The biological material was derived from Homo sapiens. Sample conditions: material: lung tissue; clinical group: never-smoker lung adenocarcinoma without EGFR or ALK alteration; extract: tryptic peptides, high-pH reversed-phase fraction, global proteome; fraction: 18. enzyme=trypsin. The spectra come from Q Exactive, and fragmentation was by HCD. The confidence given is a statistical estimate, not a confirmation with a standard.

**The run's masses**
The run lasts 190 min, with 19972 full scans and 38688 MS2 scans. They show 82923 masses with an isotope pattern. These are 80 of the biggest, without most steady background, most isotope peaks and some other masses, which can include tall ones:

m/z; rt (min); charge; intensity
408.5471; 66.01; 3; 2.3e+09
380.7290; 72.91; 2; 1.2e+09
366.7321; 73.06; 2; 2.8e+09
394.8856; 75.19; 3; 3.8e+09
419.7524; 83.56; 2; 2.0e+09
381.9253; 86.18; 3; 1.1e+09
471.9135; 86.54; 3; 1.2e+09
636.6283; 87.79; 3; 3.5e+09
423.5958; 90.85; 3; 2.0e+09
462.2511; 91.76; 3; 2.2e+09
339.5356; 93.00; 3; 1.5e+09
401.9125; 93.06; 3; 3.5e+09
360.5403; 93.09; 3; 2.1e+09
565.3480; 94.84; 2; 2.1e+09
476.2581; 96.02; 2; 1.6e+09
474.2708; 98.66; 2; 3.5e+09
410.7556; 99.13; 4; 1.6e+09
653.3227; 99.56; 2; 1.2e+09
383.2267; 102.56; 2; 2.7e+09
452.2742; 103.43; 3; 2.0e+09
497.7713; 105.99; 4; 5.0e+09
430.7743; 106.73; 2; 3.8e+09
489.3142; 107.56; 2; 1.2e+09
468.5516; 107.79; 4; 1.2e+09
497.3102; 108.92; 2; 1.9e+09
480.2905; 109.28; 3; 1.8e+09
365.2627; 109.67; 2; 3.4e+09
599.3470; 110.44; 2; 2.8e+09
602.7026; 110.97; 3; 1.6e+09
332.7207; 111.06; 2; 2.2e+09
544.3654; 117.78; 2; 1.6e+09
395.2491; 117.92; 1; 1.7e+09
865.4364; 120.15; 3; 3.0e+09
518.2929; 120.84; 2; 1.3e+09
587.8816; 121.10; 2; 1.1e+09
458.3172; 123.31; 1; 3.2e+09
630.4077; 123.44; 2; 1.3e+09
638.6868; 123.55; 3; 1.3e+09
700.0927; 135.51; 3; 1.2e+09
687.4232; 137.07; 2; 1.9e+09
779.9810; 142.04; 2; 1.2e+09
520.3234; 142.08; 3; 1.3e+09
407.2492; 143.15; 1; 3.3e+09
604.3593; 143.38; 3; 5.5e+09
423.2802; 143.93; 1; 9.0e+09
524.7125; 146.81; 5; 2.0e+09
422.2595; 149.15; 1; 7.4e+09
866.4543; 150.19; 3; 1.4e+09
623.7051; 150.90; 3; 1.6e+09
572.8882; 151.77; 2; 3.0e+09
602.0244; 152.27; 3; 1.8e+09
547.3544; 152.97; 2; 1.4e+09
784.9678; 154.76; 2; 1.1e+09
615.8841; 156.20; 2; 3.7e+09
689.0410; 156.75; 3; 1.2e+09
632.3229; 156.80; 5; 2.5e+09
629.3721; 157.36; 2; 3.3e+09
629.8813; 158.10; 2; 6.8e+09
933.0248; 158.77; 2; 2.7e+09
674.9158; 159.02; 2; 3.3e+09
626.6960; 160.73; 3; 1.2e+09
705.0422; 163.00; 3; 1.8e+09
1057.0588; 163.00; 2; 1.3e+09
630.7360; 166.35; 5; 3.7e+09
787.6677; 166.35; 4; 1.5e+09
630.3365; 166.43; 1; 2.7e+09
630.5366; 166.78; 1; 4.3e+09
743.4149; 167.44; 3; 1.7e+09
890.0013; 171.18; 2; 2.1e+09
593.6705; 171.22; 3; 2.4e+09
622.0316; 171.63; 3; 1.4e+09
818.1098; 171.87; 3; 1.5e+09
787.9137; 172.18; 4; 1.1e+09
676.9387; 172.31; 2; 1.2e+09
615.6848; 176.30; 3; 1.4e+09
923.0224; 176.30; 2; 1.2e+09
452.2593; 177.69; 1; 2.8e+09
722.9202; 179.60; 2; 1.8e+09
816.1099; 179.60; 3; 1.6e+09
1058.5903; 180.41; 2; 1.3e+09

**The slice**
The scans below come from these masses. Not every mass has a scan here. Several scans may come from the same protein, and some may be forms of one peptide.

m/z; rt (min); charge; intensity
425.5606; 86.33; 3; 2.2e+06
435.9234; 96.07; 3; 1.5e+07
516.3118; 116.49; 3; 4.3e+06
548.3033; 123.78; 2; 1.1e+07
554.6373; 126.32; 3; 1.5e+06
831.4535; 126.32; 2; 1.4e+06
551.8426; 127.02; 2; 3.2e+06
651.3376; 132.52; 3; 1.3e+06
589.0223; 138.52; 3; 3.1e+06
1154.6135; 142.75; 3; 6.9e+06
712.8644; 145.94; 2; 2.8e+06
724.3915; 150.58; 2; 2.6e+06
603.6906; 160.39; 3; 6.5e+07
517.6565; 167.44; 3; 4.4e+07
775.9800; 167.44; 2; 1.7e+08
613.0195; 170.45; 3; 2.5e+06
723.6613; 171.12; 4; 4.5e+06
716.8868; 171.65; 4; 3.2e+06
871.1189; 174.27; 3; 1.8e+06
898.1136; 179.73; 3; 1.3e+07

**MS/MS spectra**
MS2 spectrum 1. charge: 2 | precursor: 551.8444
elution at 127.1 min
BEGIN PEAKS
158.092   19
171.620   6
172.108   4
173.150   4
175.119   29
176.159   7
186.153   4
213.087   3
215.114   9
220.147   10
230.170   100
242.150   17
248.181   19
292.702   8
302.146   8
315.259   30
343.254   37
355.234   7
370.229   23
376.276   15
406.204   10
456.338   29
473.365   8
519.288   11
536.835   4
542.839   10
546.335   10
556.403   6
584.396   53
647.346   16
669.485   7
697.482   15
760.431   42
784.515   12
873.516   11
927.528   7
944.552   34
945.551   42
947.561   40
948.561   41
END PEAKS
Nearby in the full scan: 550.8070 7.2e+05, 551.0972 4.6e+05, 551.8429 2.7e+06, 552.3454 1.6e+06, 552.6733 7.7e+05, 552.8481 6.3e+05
First choice: (tmt)-IIQISSGR
P(correct): 99%
Next best: nothing close
Source protein: Synaptopodin-2 (SYNPO2, Q9UMS6)
Fragment assignments:
BEGIN PEAKS
158.092   19 (y(1)-17)
171.620   6 (n/a)
172.108   4 (n/a)
173.150   4 (n/a)
175.119   29 (y(1))
176.159   7 (n/a)
186.153   4 (n/a)
213.087   3 (n/a)
215.114   9 (y(2)-17)
220.147   10 (n/a)
230.170   100 (cleaved tag)
242.150   17 (int. IQ)
248.181   19 (n/a)
292.702   8 (n/a)
302.146   8 (y(3)-17)
315.259   30 (a(1))
343.254   37 (b(1))
355.234   7 (int. IQI)
370.229   23 (n/a)
376.276   15 (n/a)
406.204   10 (y(4))
456.338   29 (b(2))
473.365   8 (n/a)
519.288   11 (y(5))
536.835   4 (n/a)
542.839   10 (precursor-18(2+))
546.335   10 (n/a)
556.403   6 (a(3))
584.396   53 (b(3))
647.346   16 (y(6))
669.485   7 (a(4))
697.482   15 (b(4))
760.431   42 (y(7))
784.515   12 (b(5))
873.516   11 (n/a)
927.528   7 (n/a)
944.552   34 (n/a)
945.551   42 (n/a)
947.561   40 (n/a)
948.561   41 (n/a)
END PEAKS

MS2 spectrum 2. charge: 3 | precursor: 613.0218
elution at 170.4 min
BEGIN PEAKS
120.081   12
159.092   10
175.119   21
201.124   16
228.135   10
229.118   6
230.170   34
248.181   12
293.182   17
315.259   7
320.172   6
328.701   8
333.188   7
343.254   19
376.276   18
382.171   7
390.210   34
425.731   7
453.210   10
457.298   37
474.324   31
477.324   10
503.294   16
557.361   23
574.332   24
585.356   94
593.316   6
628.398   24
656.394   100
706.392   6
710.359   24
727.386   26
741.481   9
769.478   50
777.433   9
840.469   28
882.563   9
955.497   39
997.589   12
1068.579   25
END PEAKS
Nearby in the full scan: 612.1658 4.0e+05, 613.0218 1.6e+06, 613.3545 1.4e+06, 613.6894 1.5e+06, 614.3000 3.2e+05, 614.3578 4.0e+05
First choice: (tmt)-LNQALLDLH(ox)ALGSAR
P(correct): 90%
Next best: nothing close
Source protein: Ferritin light chain (FTL, P02792)
Fragment assignments:
BEGIN PEAKS
120.081   12 (n/a)
159.092   10 (n/a)
175.119   21 (y(1))
201.124   16 (int. LD-28)
228.135   10 (n/a)
229.118   6 (int. LD)
230.170   34 (cleaved tag)
248.181   12 (n/a)
293.182   17 (n/a)
315.259   7 (a(1))
320.172   6 (n/a)
328.701   8 (n/a)
333.188   7 (y(3))
343.254   19 (b(1))
376.276   18 (n/a)
382.171   7 (int. DLH(ox))
390.210   34 (y(4))
425.731   7 (n/a)
453.210   10 (int. DLH(ox)A)
457.298   37 (b(2))
474.324   31 (n/a)
477.324   10 (n/a)
503.294   16 (y(5))
557.361   23 (a(3))
574.332   24 (y(6))
585.356   94 (b(3))
593.316   6 (n/a)
628.398   24 (a(4))
656.394   100 (b(4))
706.392   6 (n/a)
710.359   24 (y(7)-17)
727.386   26 (y(7))
741.481   9 (a(5))
769.478   50 (b(5))
777.433   9 (n/a)
840.469   28 (y(8))
882.563   9 (b(6))
955.497   39 (y(9))
997.589   12 (b(7))
1068.579   25 (y(10))
END PEAKS

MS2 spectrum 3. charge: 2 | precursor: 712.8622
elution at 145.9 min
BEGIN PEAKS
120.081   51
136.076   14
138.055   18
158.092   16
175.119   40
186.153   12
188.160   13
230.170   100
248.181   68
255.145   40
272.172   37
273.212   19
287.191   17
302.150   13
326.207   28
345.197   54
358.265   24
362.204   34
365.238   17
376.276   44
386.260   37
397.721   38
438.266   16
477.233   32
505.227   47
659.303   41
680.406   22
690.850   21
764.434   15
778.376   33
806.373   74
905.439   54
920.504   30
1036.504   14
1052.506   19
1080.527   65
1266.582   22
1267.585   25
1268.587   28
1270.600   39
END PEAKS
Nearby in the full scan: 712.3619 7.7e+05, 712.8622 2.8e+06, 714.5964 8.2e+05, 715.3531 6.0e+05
First choice: (tmt)-DC(cam)PGFVFTPR
P(correct): 99%
Next best: nothing close
Source protein: Guanylate cyclase soluble subunit alpha-1 (GUCY1A1, Q02108)
Fragment assignments:
BEGIN PEAKS
120.081   51 (imm. F)
136.076   14 (n/a)
138.055   18 (n/a)
158.092   16 (y(1)-17)
175.119   40 (y(1))
186.153   12 (n/a)
188.160   13 (n/a)
230.170   100 (cleaved tag)
248.181   68 (n/a)
255.145   40 (y(2)-17)
272.172   37 (y(2))
273.212   19 (n/a)
287.191   17 (n/a)
302.150   13 (int. PGF)
326.207   28 (n/a)
345.197   54 (b(1))
358.265   24 (n/a)
362.204   34 (n/a)
365.238   17 (n/a)
376.276   44 (n/a)
386.260   37 (n/a)
397.721   38 (n/a)
438.266   16 (n/a)
477.233   32 (a(2))
505.227   47 (b(2))
659.303   41 (b(4))
680.406   22 (n/a)
690.850   21 (n/a)
764.434   15 (n/a)
778.376   33 (a(5))
806.373   74 (b(5))
905.439   54 (b(6))
920.504   30 (y(8))
1036.504   14 (n/a)
1052.506   19 (b(7))
1080.527   65 (y(9))
1266.582   22 (n/a)
1267.585   25 (n/a)
1268.587   28 (n/a)
1270.600   39 (n/a)
END PEAKS

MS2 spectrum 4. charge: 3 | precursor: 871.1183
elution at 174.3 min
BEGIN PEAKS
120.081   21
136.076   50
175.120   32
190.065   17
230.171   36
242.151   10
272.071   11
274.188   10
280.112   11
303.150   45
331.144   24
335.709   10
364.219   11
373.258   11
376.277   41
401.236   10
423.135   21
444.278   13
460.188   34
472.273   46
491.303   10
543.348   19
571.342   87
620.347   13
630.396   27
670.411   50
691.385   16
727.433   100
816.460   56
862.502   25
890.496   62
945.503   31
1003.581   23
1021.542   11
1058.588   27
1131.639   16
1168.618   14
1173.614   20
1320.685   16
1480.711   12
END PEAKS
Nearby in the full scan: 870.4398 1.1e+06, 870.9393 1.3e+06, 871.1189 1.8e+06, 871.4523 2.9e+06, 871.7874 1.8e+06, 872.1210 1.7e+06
First choice: (tmt)-GNAVVGYLQC(cam)FDLEGESGLVVR
P(correct): 99%
Next best: nothing close
Source protein: C2 domain-containing protein 5 (C2CD5, Q86YS7)
Fragment assignments:
BEGIN PEAKS
120.081   21 (imm. F)
136.076   50 (imm. Y)
175.120   32 (y(1))
190.065   17 (n/a)
230.171   36 (cleaved tag)
242.151   10 (int. LQ)
272.071   11 (n/a)
274.188   10 (y(2))
280.112   11 (n/a)
303.150   45 (n/a)
331.144   24 (n/a)
335.709   10 (n/a)
364.219   11 (n/a)
373.258   11 (y(3))
376.277   41 (n/a)
401.236   10 (b(2))
423.135   21 (int. C(cam)FD)
444.278   13 (a(3))
460.188   34 (n/a)
472.273   46 (b(3))
491.303   10 (n/a)
543.348   19 (a(4))
571.342   87 (b(4))
620.347   13 (n/a)
630.396   27 (y(6))
670.411   50 (b(5))
691.385   16 (n/a)
727.433   100 (b(6))
816.460   56 (y(8))
862.502   25 (a(7))
890.496   62 (b(7))
945.503   31 (y(9))
1003.581   23 (b(8))
1021.542   11 (n/a)
1058.588   27 (y(10))
1131.639   16 (b(9))
1168.618   14 (n/a)
1173.614   20 (y(11))
1320.685   16 (y(12))
1480.711   12 (y(13))
END PEAKS

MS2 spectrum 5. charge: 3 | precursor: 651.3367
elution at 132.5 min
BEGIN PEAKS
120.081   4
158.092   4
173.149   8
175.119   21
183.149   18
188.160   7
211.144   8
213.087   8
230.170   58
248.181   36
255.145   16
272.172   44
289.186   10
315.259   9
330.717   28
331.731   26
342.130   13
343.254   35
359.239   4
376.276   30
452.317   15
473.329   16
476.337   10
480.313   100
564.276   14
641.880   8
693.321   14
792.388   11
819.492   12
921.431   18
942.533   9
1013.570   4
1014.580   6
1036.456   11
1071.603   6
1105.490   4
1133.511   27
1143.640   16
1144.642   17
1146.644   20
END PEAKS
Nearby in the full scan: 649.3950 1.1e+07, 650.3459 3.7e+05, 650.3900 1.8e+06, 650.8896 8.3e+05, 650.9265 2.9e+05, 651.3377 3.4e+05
First choice: (tmt)-LHPLEPDEVEYEPR
P(correct): 99%
Next best: nothing close
Source protein: Leucyl-cystinyl aminopeptidase (LNPEP, Q9UIQ6)
Fragment assignments:
BEGIN PEAKS
120.081   4 (n/a)
158.092   4 (y(1)-17)
173.149   8 (n/a)
175.119   21 (y(1))
183.149   18 (int. PL-28)
188.160   7 (n/a)
211.144   8 (int. PL)
213.087   8 (int. PD)
230.170   58 (cleaved tag)
248.181   36 (n/a)
255.145   16 (y(2)-17)
272.172   44 (y(2))
289.186   10 (b(3)(2+))
315.259   9 (a(1))
330.717   28 (n/a)
331.731   26 (n/a)
342.130   13 (int. EPD)
343.254   35 (b(1))
359.239   4 (n/a)
376.276   30 (n/a)
452.317   15 (a(2))
473.329   16 (n/a)
476.337   10 (n/a)
480.313   100 (b(2))
564.276   14 (y(4))
641.880   8 (n/a)
693.321   14 (y(5))
792.388   11 (y(6))
819.492   12 (b(5))
921.431   18 (y(7))
942.533   9 (n/a)
1013.570   4 (b(7)-18)
1014.580   6 (n/a)
1036.456   11 (y(8))
1071.603   6 (n/a)
1105.490   4 (n/a)
1133.511   27 (y(9))
1143.640   16 (n/a)
1144.642   17 (n/a)
1146.644   20 (n/a)
END PEAKS

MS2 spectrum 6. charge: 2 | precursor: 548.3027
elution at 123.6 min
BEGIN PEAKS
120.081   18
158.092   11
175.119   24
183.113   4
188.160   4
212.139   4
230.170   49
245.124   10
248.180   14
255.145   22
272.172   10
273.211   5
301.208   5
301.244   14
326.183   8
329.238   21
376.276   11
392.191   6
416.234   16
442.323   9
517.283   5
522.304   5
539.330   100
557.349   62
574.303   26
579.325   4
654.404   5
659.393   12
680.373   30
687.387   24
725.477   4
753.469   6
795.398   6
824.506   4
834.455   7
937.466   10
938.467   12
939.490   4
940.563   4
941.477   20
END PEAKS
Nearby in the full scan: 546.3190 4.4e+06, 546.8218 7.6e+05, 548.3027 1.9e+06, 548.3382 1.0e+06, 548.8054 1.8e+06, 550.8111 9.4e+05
First choice: (tmt)-ADTGLFSR
P(correct): 99%
Next best: nothing close
Source protein: Tripartite motif-containing protein 29 (TRIM29, Q14134)
Fragment assignments:
BEGIN PEAKS
120.081   18 (imm. F)
158.092   11 (y(1)-17)
175.119   24 (y(1))
183.113   4 (n/a)
188.160   4 (n/a)
212.139   4 (n/a)
230.170   49 (cleaved tag)
245.124   10 (y(2)-17)
248.180   14 (n/a)
255.145   22 (n/a)
272.172   10 (n/a)
273.211   5 (a(1))
301.208   5 (b(1))
301.244   14 (n/a)
326.183   8 (n/a)
329.238   21 (n/a)
376.276   11 (n/a)
392.191   6 (y(3)-17)
416.234   16 (b(2))
442.323   9 (n/a)
517.283   5 (b(3))
522.304   5 (y(4))
539.330   100 (n/a)
557.349   62 (n/a)
574.303   26 (b(4))
579.325   4 (y(5))
654.404   5 (n/a)
659.393   12 (a(5))
680.373   30 (y(6))
687.387   24 (b(5))
725.477   4 (n/a)
753.469   6 (n/a)
795.398   6 (y(7))
824.506   4 (n/a)
834.455   7 (b(6))
937.466   10 (n/a)
938.467   12 (n/a)
939.490   4 (n/a)
940.563   4 (n/a)
941.477   20 (n/a)
END PEAKS
Likely co-fragmented peptide: (tmt)-VIDPVAPR/2 at m/z 548.34, with 272.172 (y(2)) | 442.323 (b(2)) | 539.330 (y(5)) | 557.349 (b(3)) | 654.404 (b(4)) | 753.469 (b(5)) | 824.506 (b(6))

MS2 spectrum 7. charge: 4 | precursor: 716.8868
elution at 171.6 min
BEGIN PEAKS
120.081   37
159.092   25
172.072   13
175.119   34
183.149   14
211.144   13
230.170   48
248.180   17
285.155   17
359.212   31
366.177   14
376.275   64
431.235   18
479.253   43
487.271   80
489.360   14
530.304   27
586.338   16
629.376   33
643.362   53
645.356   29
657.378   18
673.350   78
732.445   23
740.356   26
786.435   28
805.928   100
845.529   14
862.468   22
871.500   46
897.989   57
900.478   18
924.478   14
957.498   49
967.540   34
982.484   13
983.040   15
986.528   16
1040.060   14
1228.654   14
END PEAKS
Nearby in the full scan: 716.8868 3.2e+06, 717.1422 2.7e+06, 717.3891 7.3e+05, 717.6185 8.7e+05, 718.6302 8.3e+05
First choice: (tmt)-EQWLNGLALPERLEDLEVVQQR
P(correct): 90%
Next best: nothing close
Source protein: Spectrin beta chain, non-erythrocytic 2 (SPTBN2, O15020)
Fragment assignments:
BEGIN PEAKS
120.081   37 (n/a)
159.092   25 (imm. W)
172.072   13 (int. NG)
175.119   34 (y(1))
183.149   14 (int. LP-28)
211.144   13 (int. LP)
230.170   48 (cleaved tag)
248.180   17 (n/a)
285.155   17 (int. LNG)
359.212   31 (b(1))
366.177   14 (n/a)
376.275   64 (n/a)
431.235   18 (y(3))
479.253   43 (n/a)
487.271   80 (b(2))
489.360   14 (n/a)
530.304   27 (y(4))
586.338   16 (n/a)
629.376   33 (y(5))
643.362   53 (n/a)
645.356   29 (a(3))
657.378   18 (n/a)
673.350   78 (b(3))
732.445   23 (n/a)
740.356   26 (int. PERLED)
786.435   28 (b(4))
805.928   100 (y(13)(2+))
845.529   14 (n/a)
862.468   22 (y(14)(2+))
871.500   46 (y(7))
897.989   57 (y(15)(2+))
900.478   18 (b(5))
924.478   14 (n/a)
957.498   49 (b(6))
967.540   34 (n/a)
982.484   13 (n/a)
983.040   15 (y(17)(2+))
986.528   16 (y(8))
1040.060   14 (y(18)(2+))
1228.654   14 (y(10))
END PEAKS

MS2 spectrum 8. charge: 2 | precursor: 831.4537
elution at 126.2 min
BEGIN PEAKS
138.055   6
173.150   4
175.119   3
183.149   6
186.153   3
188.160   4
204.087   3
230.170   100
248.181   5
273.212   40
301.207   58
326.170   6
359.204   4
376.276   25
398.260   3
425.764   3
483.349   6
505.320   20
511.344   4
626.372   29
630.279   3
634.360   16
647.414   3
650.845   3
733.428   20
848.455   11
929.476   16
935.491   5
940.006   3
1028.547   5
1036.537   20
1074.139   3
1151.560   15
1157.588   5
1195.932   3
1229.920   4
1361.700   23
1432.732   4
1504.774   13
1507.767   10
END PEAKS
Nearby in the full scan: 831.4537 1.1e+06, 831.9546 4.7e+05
First choice: (tmt)-APIDTSDVEEK(tmt)
P(correct): 99%
Next best: nothing close
Source protein: Exosome complex component RRP45 (EXOSC9, Q06265)
Fragment assignments:
BEGIN PEAKS
138.055   6 (n/a)
173.150   4 (n/a)
175.119   3 (n/a)
183.149   6 (n/a)
186.153   3 (n/a)
188.160   4 (n/a)
204.087   3 (n/a)
230.170   100 (cleaved tag)
248.181   5 (n/a)
273.212   40 (a(1))
301.207   58 (b(1))
326.170   6 (int. PID)
359.204   4 (n/a)
376.276   25 (y(1))
398.260   3 (b(2))
425.764   3 (n/a)
483.349   6 (a(3))
505.320   20 (y(2))
511.344   4 (b(3))
626.372   29 (b(4))
630.279   3 (n/a)
634.360   16 (y(3))
647.414   3 (n/a)
650.845   3 (n/a)
733.428   20 (y(4))
848.455   11 (y(5))
929.476   16 (b(7))
935.491   5 (y(6))
940.006   3 (n/a)
1028.547   5 (b(8))
1036.537   20 (y(7))
1074.139   3 (n/a)
1151.560   15 (y(8))
1157.588   5 (b(9))
1195.932   3 (n/a)
1229.920   4 (n/a)
1361.700   23 (y(10))
1432.732   4 (n/a)
1504.774   13 (n/a)
1507.767   10 (n/a)
END PEAKS

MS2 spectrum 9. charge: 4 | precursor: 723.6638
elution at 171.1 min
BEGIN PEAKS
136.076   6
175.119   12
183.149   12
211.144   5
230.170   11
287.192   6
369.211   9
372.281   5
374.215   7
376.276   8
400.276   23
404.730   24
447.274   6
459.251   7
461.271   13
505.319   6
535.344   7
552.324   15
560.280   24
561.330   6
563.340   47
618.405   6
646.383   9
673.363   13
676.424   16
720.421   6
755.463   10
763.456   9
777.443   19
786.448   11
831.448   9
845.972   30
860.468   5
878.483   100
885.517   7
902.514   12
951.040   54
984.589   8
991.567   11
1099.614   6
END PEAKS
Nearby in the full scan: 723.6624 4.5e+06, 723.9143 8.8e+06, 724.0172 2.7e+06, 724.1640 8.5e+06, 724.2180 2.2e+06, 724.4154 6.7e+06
First choice: (tmt)-GLYLSDIPIHNALRDVVLIGEQAR
P(correct): 99%
Next best: nothing close
Source protein: Guanylate cyclase soluble subunit alpha-1 (GUCY1A1, Q02108)
Fragment assignments:
BEGIN PEAKS
136.076   6 (imm. Y)
175.119   12 (y(1))
183.149   12 (int. IP-28)
211.144   5 (int. IP)
230.170   11 (cleaved tag)
287.192   6 (b(1))
369.211   9 (n/a)
372.281   5 (a(2))
374.215   7 (y(3))
376.276   8 (n/a)
400.276   23 (b(2))
404.730   24 (n/a)
447.274   6 (n/a)
459.251   7 (n/a)
461.271   13 (n/a)
505.319   6 (n/a)
535.344   7 (a(3))
552.324   15 (n/a)
560.280   24 (y(5))
561.330   6 (n/a)
563.340   47 (b(3))
618.405   6 (n/a)
646.383   9 (n/a)
673.363   13 (y(6))
676.424   16 (b(4))
720.421   6 (y(13)(2+))
755.463   10 (n/a)
763.456   9 (b(5))
777.443   19 (y(14)(2+))
786.448   11 (y(7))
831.448   9 (n/a)
845.972   30 (y(15)(2+))
860.468   5 (b(6)-18)
878.483   100 (b(6))
885.517   7 (y(8))
902.514   12 (y(16)(2+))
951.040   54 (y(17)(2+))
984.589   8 (y(9))
991.567   11 (b(7))
1099.614   6 (y(10))
END PEAKS

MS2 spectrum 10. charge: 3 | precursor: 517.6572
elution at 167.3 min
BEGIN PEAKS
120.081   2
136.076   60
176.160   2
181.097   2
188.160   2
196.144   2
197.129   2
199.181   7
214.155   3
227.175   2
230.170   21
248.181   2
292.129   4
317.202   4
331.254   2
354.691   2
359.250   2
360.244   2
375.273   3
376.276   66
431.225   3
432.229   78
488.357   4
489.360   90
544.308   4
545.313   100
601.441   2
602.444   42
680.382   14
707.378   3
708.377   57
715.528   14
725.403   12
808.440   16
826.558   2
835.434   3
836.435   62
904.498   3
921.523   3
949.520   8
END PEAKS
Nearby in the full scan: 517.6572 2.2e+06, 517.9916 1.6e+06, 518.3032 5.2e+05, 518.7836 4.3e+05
First choice: (tmt)-SDLYQIILK(tmt)
P(correct): 99%
Next best: nothing close
Source protein: Calpain-1 catalytic subunit (CAPN1, P07384)
Fragment assignments:
BEGIN PEAKS
120.081   2 (n/a)
136.076   60 (imm. Y)
176.160   2 (n/a)
181.097   2 (n/a)
188.160   2 (n/a)
196.144   2 (n/a)
197.129   2 (n/a)
199.181   7 (int. II-28)
214.155   3 (n/a)
227.175   2 (int. II)
230.170   21 (cleaved tag)
248.181   2 (n/a)
292.129   4 (int. YQ)
317.202   4 (b(1))
331.254   2 (n/a)
354.691   2 (n/a)
359.250   2 (y(1)-17)
360.244   2 (n/a)
375.273   3 (n/a)
376.276   66 (y(1))
431.225   3 (n/a)
432.229   78 (b(2))
488.357   4 (n/a)
489.360   90 (y(2))
544.308   4 (n/a)
545.313   100 (b(3))
601.441   2 (n/a)
602.444   42 (y(3))
680.382   14 (a(4))
707.378   3 (n/a)
708.377   57 (b(4))
715.528   14 (y(4))
725.403   12 (n/a)
808.440   16 (a(5))
826.558   2 (y(5)-17)
835.434   3 (n/a)
836.435   62 (b(5))
904.498   3 (n/a)
921.523   3 (a(6))
949.520   8 (b(6))
END PEAKS

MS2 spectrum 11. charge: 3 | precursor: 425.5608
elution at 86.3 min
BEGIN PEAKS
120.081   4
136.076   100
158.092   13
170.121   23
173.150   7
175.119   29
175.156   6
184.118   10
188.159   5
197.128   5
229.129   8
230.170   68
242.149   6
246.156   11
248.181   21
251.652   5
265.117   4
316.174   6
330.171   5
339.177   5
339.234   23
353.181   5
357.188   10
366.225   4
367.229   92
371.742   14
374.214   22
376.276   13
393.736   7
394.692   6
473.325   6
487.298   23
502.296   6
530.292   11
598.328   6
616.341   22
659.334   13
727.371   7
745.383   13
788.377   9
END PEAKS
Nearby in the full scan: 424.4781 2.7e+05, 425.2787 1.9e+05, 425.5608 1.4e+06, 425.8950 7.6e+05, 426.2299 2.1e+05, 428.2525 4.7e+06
First choice: (tmt)-HYEELQAR
P(correct): 99%
Next best: nothing close
Source protein: Spectrin beta chain, non-erythrocytic 2 (SPTBN2, O15020)
Fragment assignments:
BEGIN PEAKS
120.081   4 (n/a)
136.076   100 (imm. Y)
158.092   13 (y(1)-17)
170.121   23 (n/a)
173.150   7 (n/a)
175.119   29 (y(1))
175.156   6 (n/a)
184.118   10 (b(1)(2+))
188.159   5 (n/a)
197.128   5 (n/a)
229.129   8 (y(2)-17)
230.170   68 (cleaved tag)
242.149   6 (int. LQ)
246.156   11 (y(2))
248.181   21 (n/a)
251.652   5 (n/a)
265.117   4 (n/a)
316.174   6 (n/a)
330.171   5 (b(3)(2+))
339.177   5 (n/a)
339.234   23 (a(1))
353.181   5 (n/a)
357.188   10 (y(3)-17)
366.225   4 (n/a)
367.229   92 (b(1))
371.742   14 (n/a)
374.214   22 (y(3))
376.276   13 (n/a)
393.736   7 (n/a)
394.692   6 (b(4)(2+))
473.325   6 (n/a)
487.298   23 (y(4))
502.296   6 (a(2))
530.292   11 (b(2))
598.328   6 (y(5)-18)
616.341   22 (y(5))
659.334   13 (b(3))
727.371   7 (y(6)-18)
745.383   13 (y(6))
788.377   9 (b(4))
END PEAKS

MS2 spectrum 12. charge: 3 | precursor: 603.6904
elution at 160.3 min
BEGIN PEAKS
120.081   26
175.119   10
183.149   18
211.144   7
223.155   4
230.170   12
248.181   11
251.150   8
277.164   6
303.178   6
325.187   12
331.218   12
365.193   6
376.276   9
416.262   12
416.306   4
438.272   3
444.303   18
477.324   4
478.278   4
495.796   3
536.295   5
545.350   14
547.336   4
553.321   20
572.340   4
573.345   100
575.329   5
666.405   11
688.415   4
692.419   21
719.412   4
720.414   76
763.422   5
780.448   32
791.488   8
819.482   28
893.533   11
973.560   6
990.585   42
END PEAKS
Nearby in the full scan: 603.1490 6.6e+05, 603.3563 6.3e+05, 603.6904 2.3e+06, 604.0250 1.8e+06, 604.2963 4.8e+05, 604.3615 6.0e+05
First choice: (tmt)-TLEFVPINLHLQR
P(correct): 99%
Next best: nothing close
Source protein: Inositol polyphosphate 4-phosphatase type II (INPP4B, O15327)
Fragment assignments:
BEGIN PEAKS
120.081   26 (imm. F)
175.119   10 (y(1))
183.149   18 (int. PI-28)
211.144   7 (int. PI)
223.155   4 (int. LH-28)
230.170   12 (cleaved tag)
248.181   11 (n/a)
251.150   8 (int. LH)
277.164   6 (y(4)(2+))
303.178   6 (y(2))
325.187   12 (int. PIN)
331.218   12 (b(1))
365.193   6 (int. NLH)
376.276   9 (n/a)
416.262   12 (y(3))
416.306   4 (a(2))
438.272   3 (int. PINL)
444.303   18 (b(2))
477.324   4 (n/a)
478.278   4 (int. INLH)
495.796   3 (y(8)(2+))
536.295   5 (y(4)-17)
545.350   14 (a(3))
547.336   4 (n/a)
553.321   20 (y(4))
572.340   4 (n/a)
573.345   100 (b(3))
575.329   5 (int. PINLH)
666.405   11 (y(5))
688.415   4 (int. PINLHL)
692.419   21 (a(4))
719.412   4 (n/a)
720.414   76 (b(4))
763.422   5 (y(6)-17)
780.448   32 (y(6))
791.488   8 (a(5))
819.482   28 (b(5))
893.533   11 (y(7))
973.560   6 (y(8)-17)
990.585   42 (y(8))
END PEAKS

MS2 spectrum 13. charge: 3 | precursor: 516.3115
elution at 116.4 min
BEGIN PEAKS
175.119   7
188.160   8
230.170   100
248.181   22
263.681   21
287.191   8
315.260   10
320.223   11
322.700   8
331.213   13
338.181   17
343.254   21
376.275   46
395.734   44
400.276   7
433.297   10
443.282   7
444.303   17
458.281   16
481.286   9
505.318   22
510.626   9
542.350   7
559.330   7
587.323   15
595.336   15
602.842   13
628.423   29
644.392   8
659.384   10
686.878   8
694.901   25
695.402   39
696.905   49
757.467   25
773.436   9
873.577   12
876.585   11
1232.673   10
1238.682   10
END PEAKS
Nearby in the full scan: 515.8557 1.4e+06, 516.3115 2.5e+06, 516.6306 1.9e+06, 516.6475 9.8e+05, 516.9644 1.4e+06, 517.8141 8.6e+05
First choice: (tmt)-LTALEEREK(tmt)
P(correct): 99%
Next best: nothing close
Source protein: Spectrin beta chain, non-erythrocytic 2 (SPTBN2, O15020)
Fragment assignments:
BEGIN PEAKS
175.119   7 (n/a)
188.160   8 (n/a)
230.170   100 (cleaved tag)
248.181   22 (n/a)
263.681   21 (n/a)
287.191   8 (n/a)
315.260   10 (a(1))
320.223   11 (n/a)
322.700   8 (y(3)-17(2+))
331.213   13 (y(3)(2+))
338.181   17 (n/a)
343.254   21 (b(1))
376.275   46 (y(1))
395.734   44 (y(4)(2+))
400.276   7 (n/a)
433.297   10 (n/a)
443.282   7 (n/a)
444.303   17 (b(2))
458.281   16 (n/a)
481.286   9 (n/a)
505.318   22 (y(2))
510.626   9 (n/a)
542.350   7 (n/a)
559.330   7 (n/a)
587.323   15 (n/a)
595.336   15 (n/a)
602.842   13 (y(8)(2+))
628.423   29 (b(4))
644.392   8 (y(3)-17)
659.384   10 (n/a)
686.878   8 (n/a)
694.901   25 (n/a)
695.402   39 (n/a)
696.905   49 (n/a)
757.467   25 (b(5))
773.436   9 (y(4)-17)
873.577   12 (n/a)
876.585   11 (n/a)
1232.673   10 (n/a)
1238.682   10 (n/a)
END PEAKS

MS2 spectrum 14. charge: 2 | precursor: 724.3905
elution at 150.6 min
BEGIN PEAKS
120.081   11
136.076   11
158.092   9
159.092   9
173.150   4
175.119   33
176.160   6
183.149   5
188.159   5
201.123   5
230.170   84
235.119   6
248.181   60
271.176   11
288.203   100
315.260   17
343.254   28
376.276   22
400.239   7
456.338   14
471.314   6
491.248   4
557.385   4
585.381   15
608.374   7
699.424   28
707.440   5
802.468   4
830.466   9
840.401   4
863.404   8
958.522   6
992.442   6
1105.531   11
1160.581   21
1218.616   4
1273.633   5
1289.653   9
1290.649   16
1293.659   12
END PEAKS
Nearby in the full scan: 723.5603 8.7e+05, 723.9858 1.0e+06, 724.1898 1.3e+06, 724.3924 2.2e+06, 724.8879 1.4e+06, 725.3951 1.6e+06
First choice: (tmt)-LLENMQSDLR
P(correct): 99%
Next best: nothing close
Source protein: Protein MON2 homolog (MON2, Q7Z3U7)
Fragment assignments:
BEGIN PEAKS
120.081   11 (n/a)
136.076   11 (n/a)
158.092   9 (y(1)-17)
159.092   9 (n/a)
173.150   4 (n/a)
175.119   33 (y(1))
176.160   6 (n/a)
183.149   5 (n/a)
188.159   5 (n/a)
201.123   5 (n/a)
230.170   84 (cleaved tag)
235.119   6 (n/a)
248.181   60 (n/a)
271.176   11 (y(2)-17)
288.203   100 (y(2))
315.260   17 (a(1))
343.254   28 (b(1))
376.276   22 (n/a)
400.239   7 (n/a)
456.338   14 (b(2))
471.314   6 (n/a)
491.248   4 (n/a)
557.385   4 (a(3))
585.381   15 (b(3))
608.374   7 (n/a)
699.424   28 (b(4))
707.440   5 (n/a)
802.468   4 (a(5))
830.466   9 (b(5))
840.401   4 (n/a)
863.404   8 (y(7))
958.522   6 (b(6))
992.442   6 (y(8))
1105.531   11 (y(9))
1160.581   21 (b(8))
1218.616   4 (n/a)
1273.633   5 (n/a)
1289.653   9 (n/a)
1290.649   16 (n/a)
1293.659   12 (n/a)
END PEAKS

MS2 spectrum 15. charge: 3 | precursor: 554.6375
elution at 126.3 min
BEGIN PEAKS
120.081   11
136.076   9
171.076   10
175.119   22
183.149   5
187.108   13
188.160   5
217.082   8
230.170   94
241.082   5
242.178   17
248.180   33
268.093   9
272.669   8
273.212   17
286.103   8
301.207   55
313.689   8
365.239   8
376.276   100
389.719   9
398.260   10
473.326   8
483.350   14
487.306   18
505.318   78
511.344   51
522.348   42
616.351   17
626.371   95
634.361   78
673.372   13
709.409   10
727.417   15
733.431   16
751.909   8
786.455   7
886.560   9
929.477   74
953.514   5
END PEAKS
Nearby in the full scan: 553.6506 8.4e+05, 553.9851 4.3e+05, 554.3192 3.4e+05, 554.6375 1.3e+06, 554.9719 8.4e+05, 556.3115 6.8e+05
The same neutral mass as scan 8, at another charge and at about the same time. Shared peaks include scan 8's b(2), b(3), b(4), b(7), y(1), y(2), y(3) and y(4).
First choice: (tmt)-APIDTSDVEEK(tmt)
P(correct): 99%
Next best: nothing close
Source protein: Exosome complex component RRP45 (EXOSC9, Q06265)
Fragment assignments:
BEGIN PEAKS
120.081   11 (n/a)
136.076   9 (n/a)
171.076   10 (n/a)
175.119   22 (n/a)
183.149   5 (n/a)
187.108   13 (n/a)
188.160   5 (n/a)
217.082   8 (int. DT)
230.170   94 (cleaved tag)
241.082   5 (n/a)
242.178   17 (n/a)
248.180   33 (n/a)
268.093   9 (n/a)
272.669   8 (n/a)
273.212   17 (a(1))
286.103   8 (n/a)
301.207   55 (b(1))
313.689   8 (n/a)
365.239   8 (n/a)
376.276   100 (y(1))
389.719   9 (n/a)
398.260   10 (b(2))
473.326   8 (n/a)
483.350   14 (a(3))
487.306   18 (y(2)-18)
505.318   78 (y(2))
511.344   51 (b(3))
522.348   42 (n/a)
616.351   17 (y(3)-18)
626.371   95 (b(4))
634.361   78 (y(3))
673.372   13 (n/a)
709.409   10 (b(5)-18)
727.417   15 (b(5))
733.431   16 (y(4))
751.909   8 (n/a)
786.455   7 (n/a)
886.560   9 (n/a)
929.477   74 (b(7))
953.514   5 (n/a)
END PEAKS

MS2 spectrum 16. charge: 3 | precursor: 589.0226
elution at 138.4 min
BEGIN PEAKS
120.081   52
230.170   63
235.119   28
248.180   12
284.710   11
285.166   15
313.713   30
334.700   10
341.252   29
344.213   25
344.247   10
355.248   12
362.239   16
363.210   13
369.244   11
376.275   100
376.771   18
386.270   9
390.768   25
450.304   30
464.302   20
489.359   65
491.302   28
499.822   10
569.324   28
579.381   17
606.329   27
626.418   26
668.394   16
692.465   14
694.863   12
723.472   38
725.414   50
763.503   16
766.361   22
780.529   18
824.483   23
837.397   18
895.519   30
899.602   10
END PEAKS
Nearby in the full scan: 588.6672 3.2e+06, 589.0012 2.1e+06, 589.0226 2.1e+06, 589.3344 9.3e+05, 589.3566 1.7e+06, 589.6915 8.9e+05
First choice: (tmt)-NPQVGVAFPHIK(tmt)
P(correct): 99%
Next best: nothing close
Source protein: X-ray repair cross-complementing protein 5 (XRCC5, P13010)
Fragment assignments:
BEGIN PEAKS
120.081   52 (imm. F)
230.170   63 (cleaved tag)
235.119   28 (int. PH)
248.180   12 (n/a)
284.710   11 (n/a)
285.166   15 (n/a)
313.713   30 (y(3)(2+))
334.700   10 (n/a)
341.252   29 (n/a)
344.213   25 (b(1))
344.247   10 (n/a)
355.248   12 (n/a)
362.239   16 (y(4)(2+))
363.210   13 (n/a)
369.244   11 (n/a)
376.275   100 (y(1))
376.771   18 (n/a)
386.270   9 (n/a)
390.768   25 (n/a)
450.304   30 (n/a)
464.302   20 (n/a)
489.359   65 (y(2))
491.302   28 (n/a)
499.822   10 (n/a)
569.324   28 (b(3))
579.381   17 (n/a)
606.329   27 (n/a)
626.418   26 (y(3))
668.394   16 (b(4))
692.465   14 (n/a)
694.863   12 (n/a)
723.472   38 (y(4))
725.414   50 (b(5))
763.503   16 (n/a)
766.361   22 (n/a)
780.529   18 (n/a)
824.483   23 (b(6))
837.397   18 (n/a)
895.519   30 (b(7))
899.602   10 (n/a)
END PEAKS

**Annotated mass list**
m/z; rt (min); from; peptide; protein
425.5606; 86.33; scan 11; (tmt)-HYEELQAR; SPTBN2
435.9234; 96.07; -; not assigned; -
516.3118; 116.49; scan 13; (tmt)-LTALEEREK(tmt); SPTBN2
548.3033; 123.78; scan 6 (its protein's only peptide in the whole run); (tmt)-ADTGLFSR; TRIM29 (rests on one peptide)
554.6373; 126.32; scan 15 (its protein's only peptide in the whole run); (tmt)-APIDTSDVEEK(tmt); EXOSC9 (rests on one peptide)
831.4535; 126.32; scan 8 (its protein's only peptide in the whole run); (tmt)-APIDTSDVEEK(tmt); EXOSC9 (rests on one peptide)
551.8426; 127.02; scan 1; (tmt)-IIQISSGR; SYNPO2
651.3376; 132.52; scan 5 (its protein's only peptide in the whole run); (tmt)-LHPLEPDEVEYEPR; LNPEP (rests on one peptide)
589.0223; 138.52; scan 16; (tmt)-NPQVGVAFPHIK(tmt); XRCC5
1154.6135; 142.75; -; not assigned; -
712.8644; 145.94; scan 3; (tmt)-DC(cam)PGFVFTPR; GUCY1A1
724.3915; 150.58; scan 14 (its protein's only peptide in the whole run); (tmt)-LLENMQSDLR; MON2 (rests on one peptide)
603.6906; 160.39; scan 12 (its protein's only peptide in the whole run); (tmt)-TLEFVPINLHLQR; INPP4B (rests on one peptide)
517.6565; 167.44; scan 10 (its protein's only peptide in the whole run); (tmt)-SDLYQIILK(tmt); CAPN1 (rests on one peptide)
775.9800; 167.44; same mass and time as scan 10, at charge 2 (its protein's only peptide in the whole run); (tmt)-SDLYQIILK(tmt); CAPN1 (rests on one peptide)
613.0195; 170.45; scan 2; (tmt)-LNQALLDLH(ox)ALGSAR; FTL
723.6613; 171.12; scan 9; (tmt)-GLYLSDIPIHNALRDVVLIGEQAR; GUCY1A1
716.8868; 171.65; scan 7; (tmt)-EQWLNGLALPERLEDLEVVQQR; SPTBN2
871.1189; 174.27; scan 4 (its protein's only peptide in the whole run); (tmt)-GNAVVGYLQC(cam)FDLEGESGLVVR; C2CD5 (rests on one peptide)
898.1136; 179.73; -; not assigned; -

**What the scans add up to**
- Scans 3 and 9: 2 peptides of Guanylate cyclase soluble subunit alpha-1 (GUCY1A1, Q02108). These scans cover residues 397-420 and 628-637 of its 690 residues.
- Scans 7, 11 and 13: 3 peptides of Spectrin beta chain, non-erythrocytic 2 (SPTBN2, O15020). These scans cover residues 833-840, 872-893 and 2075-2083 of its 2390 residues.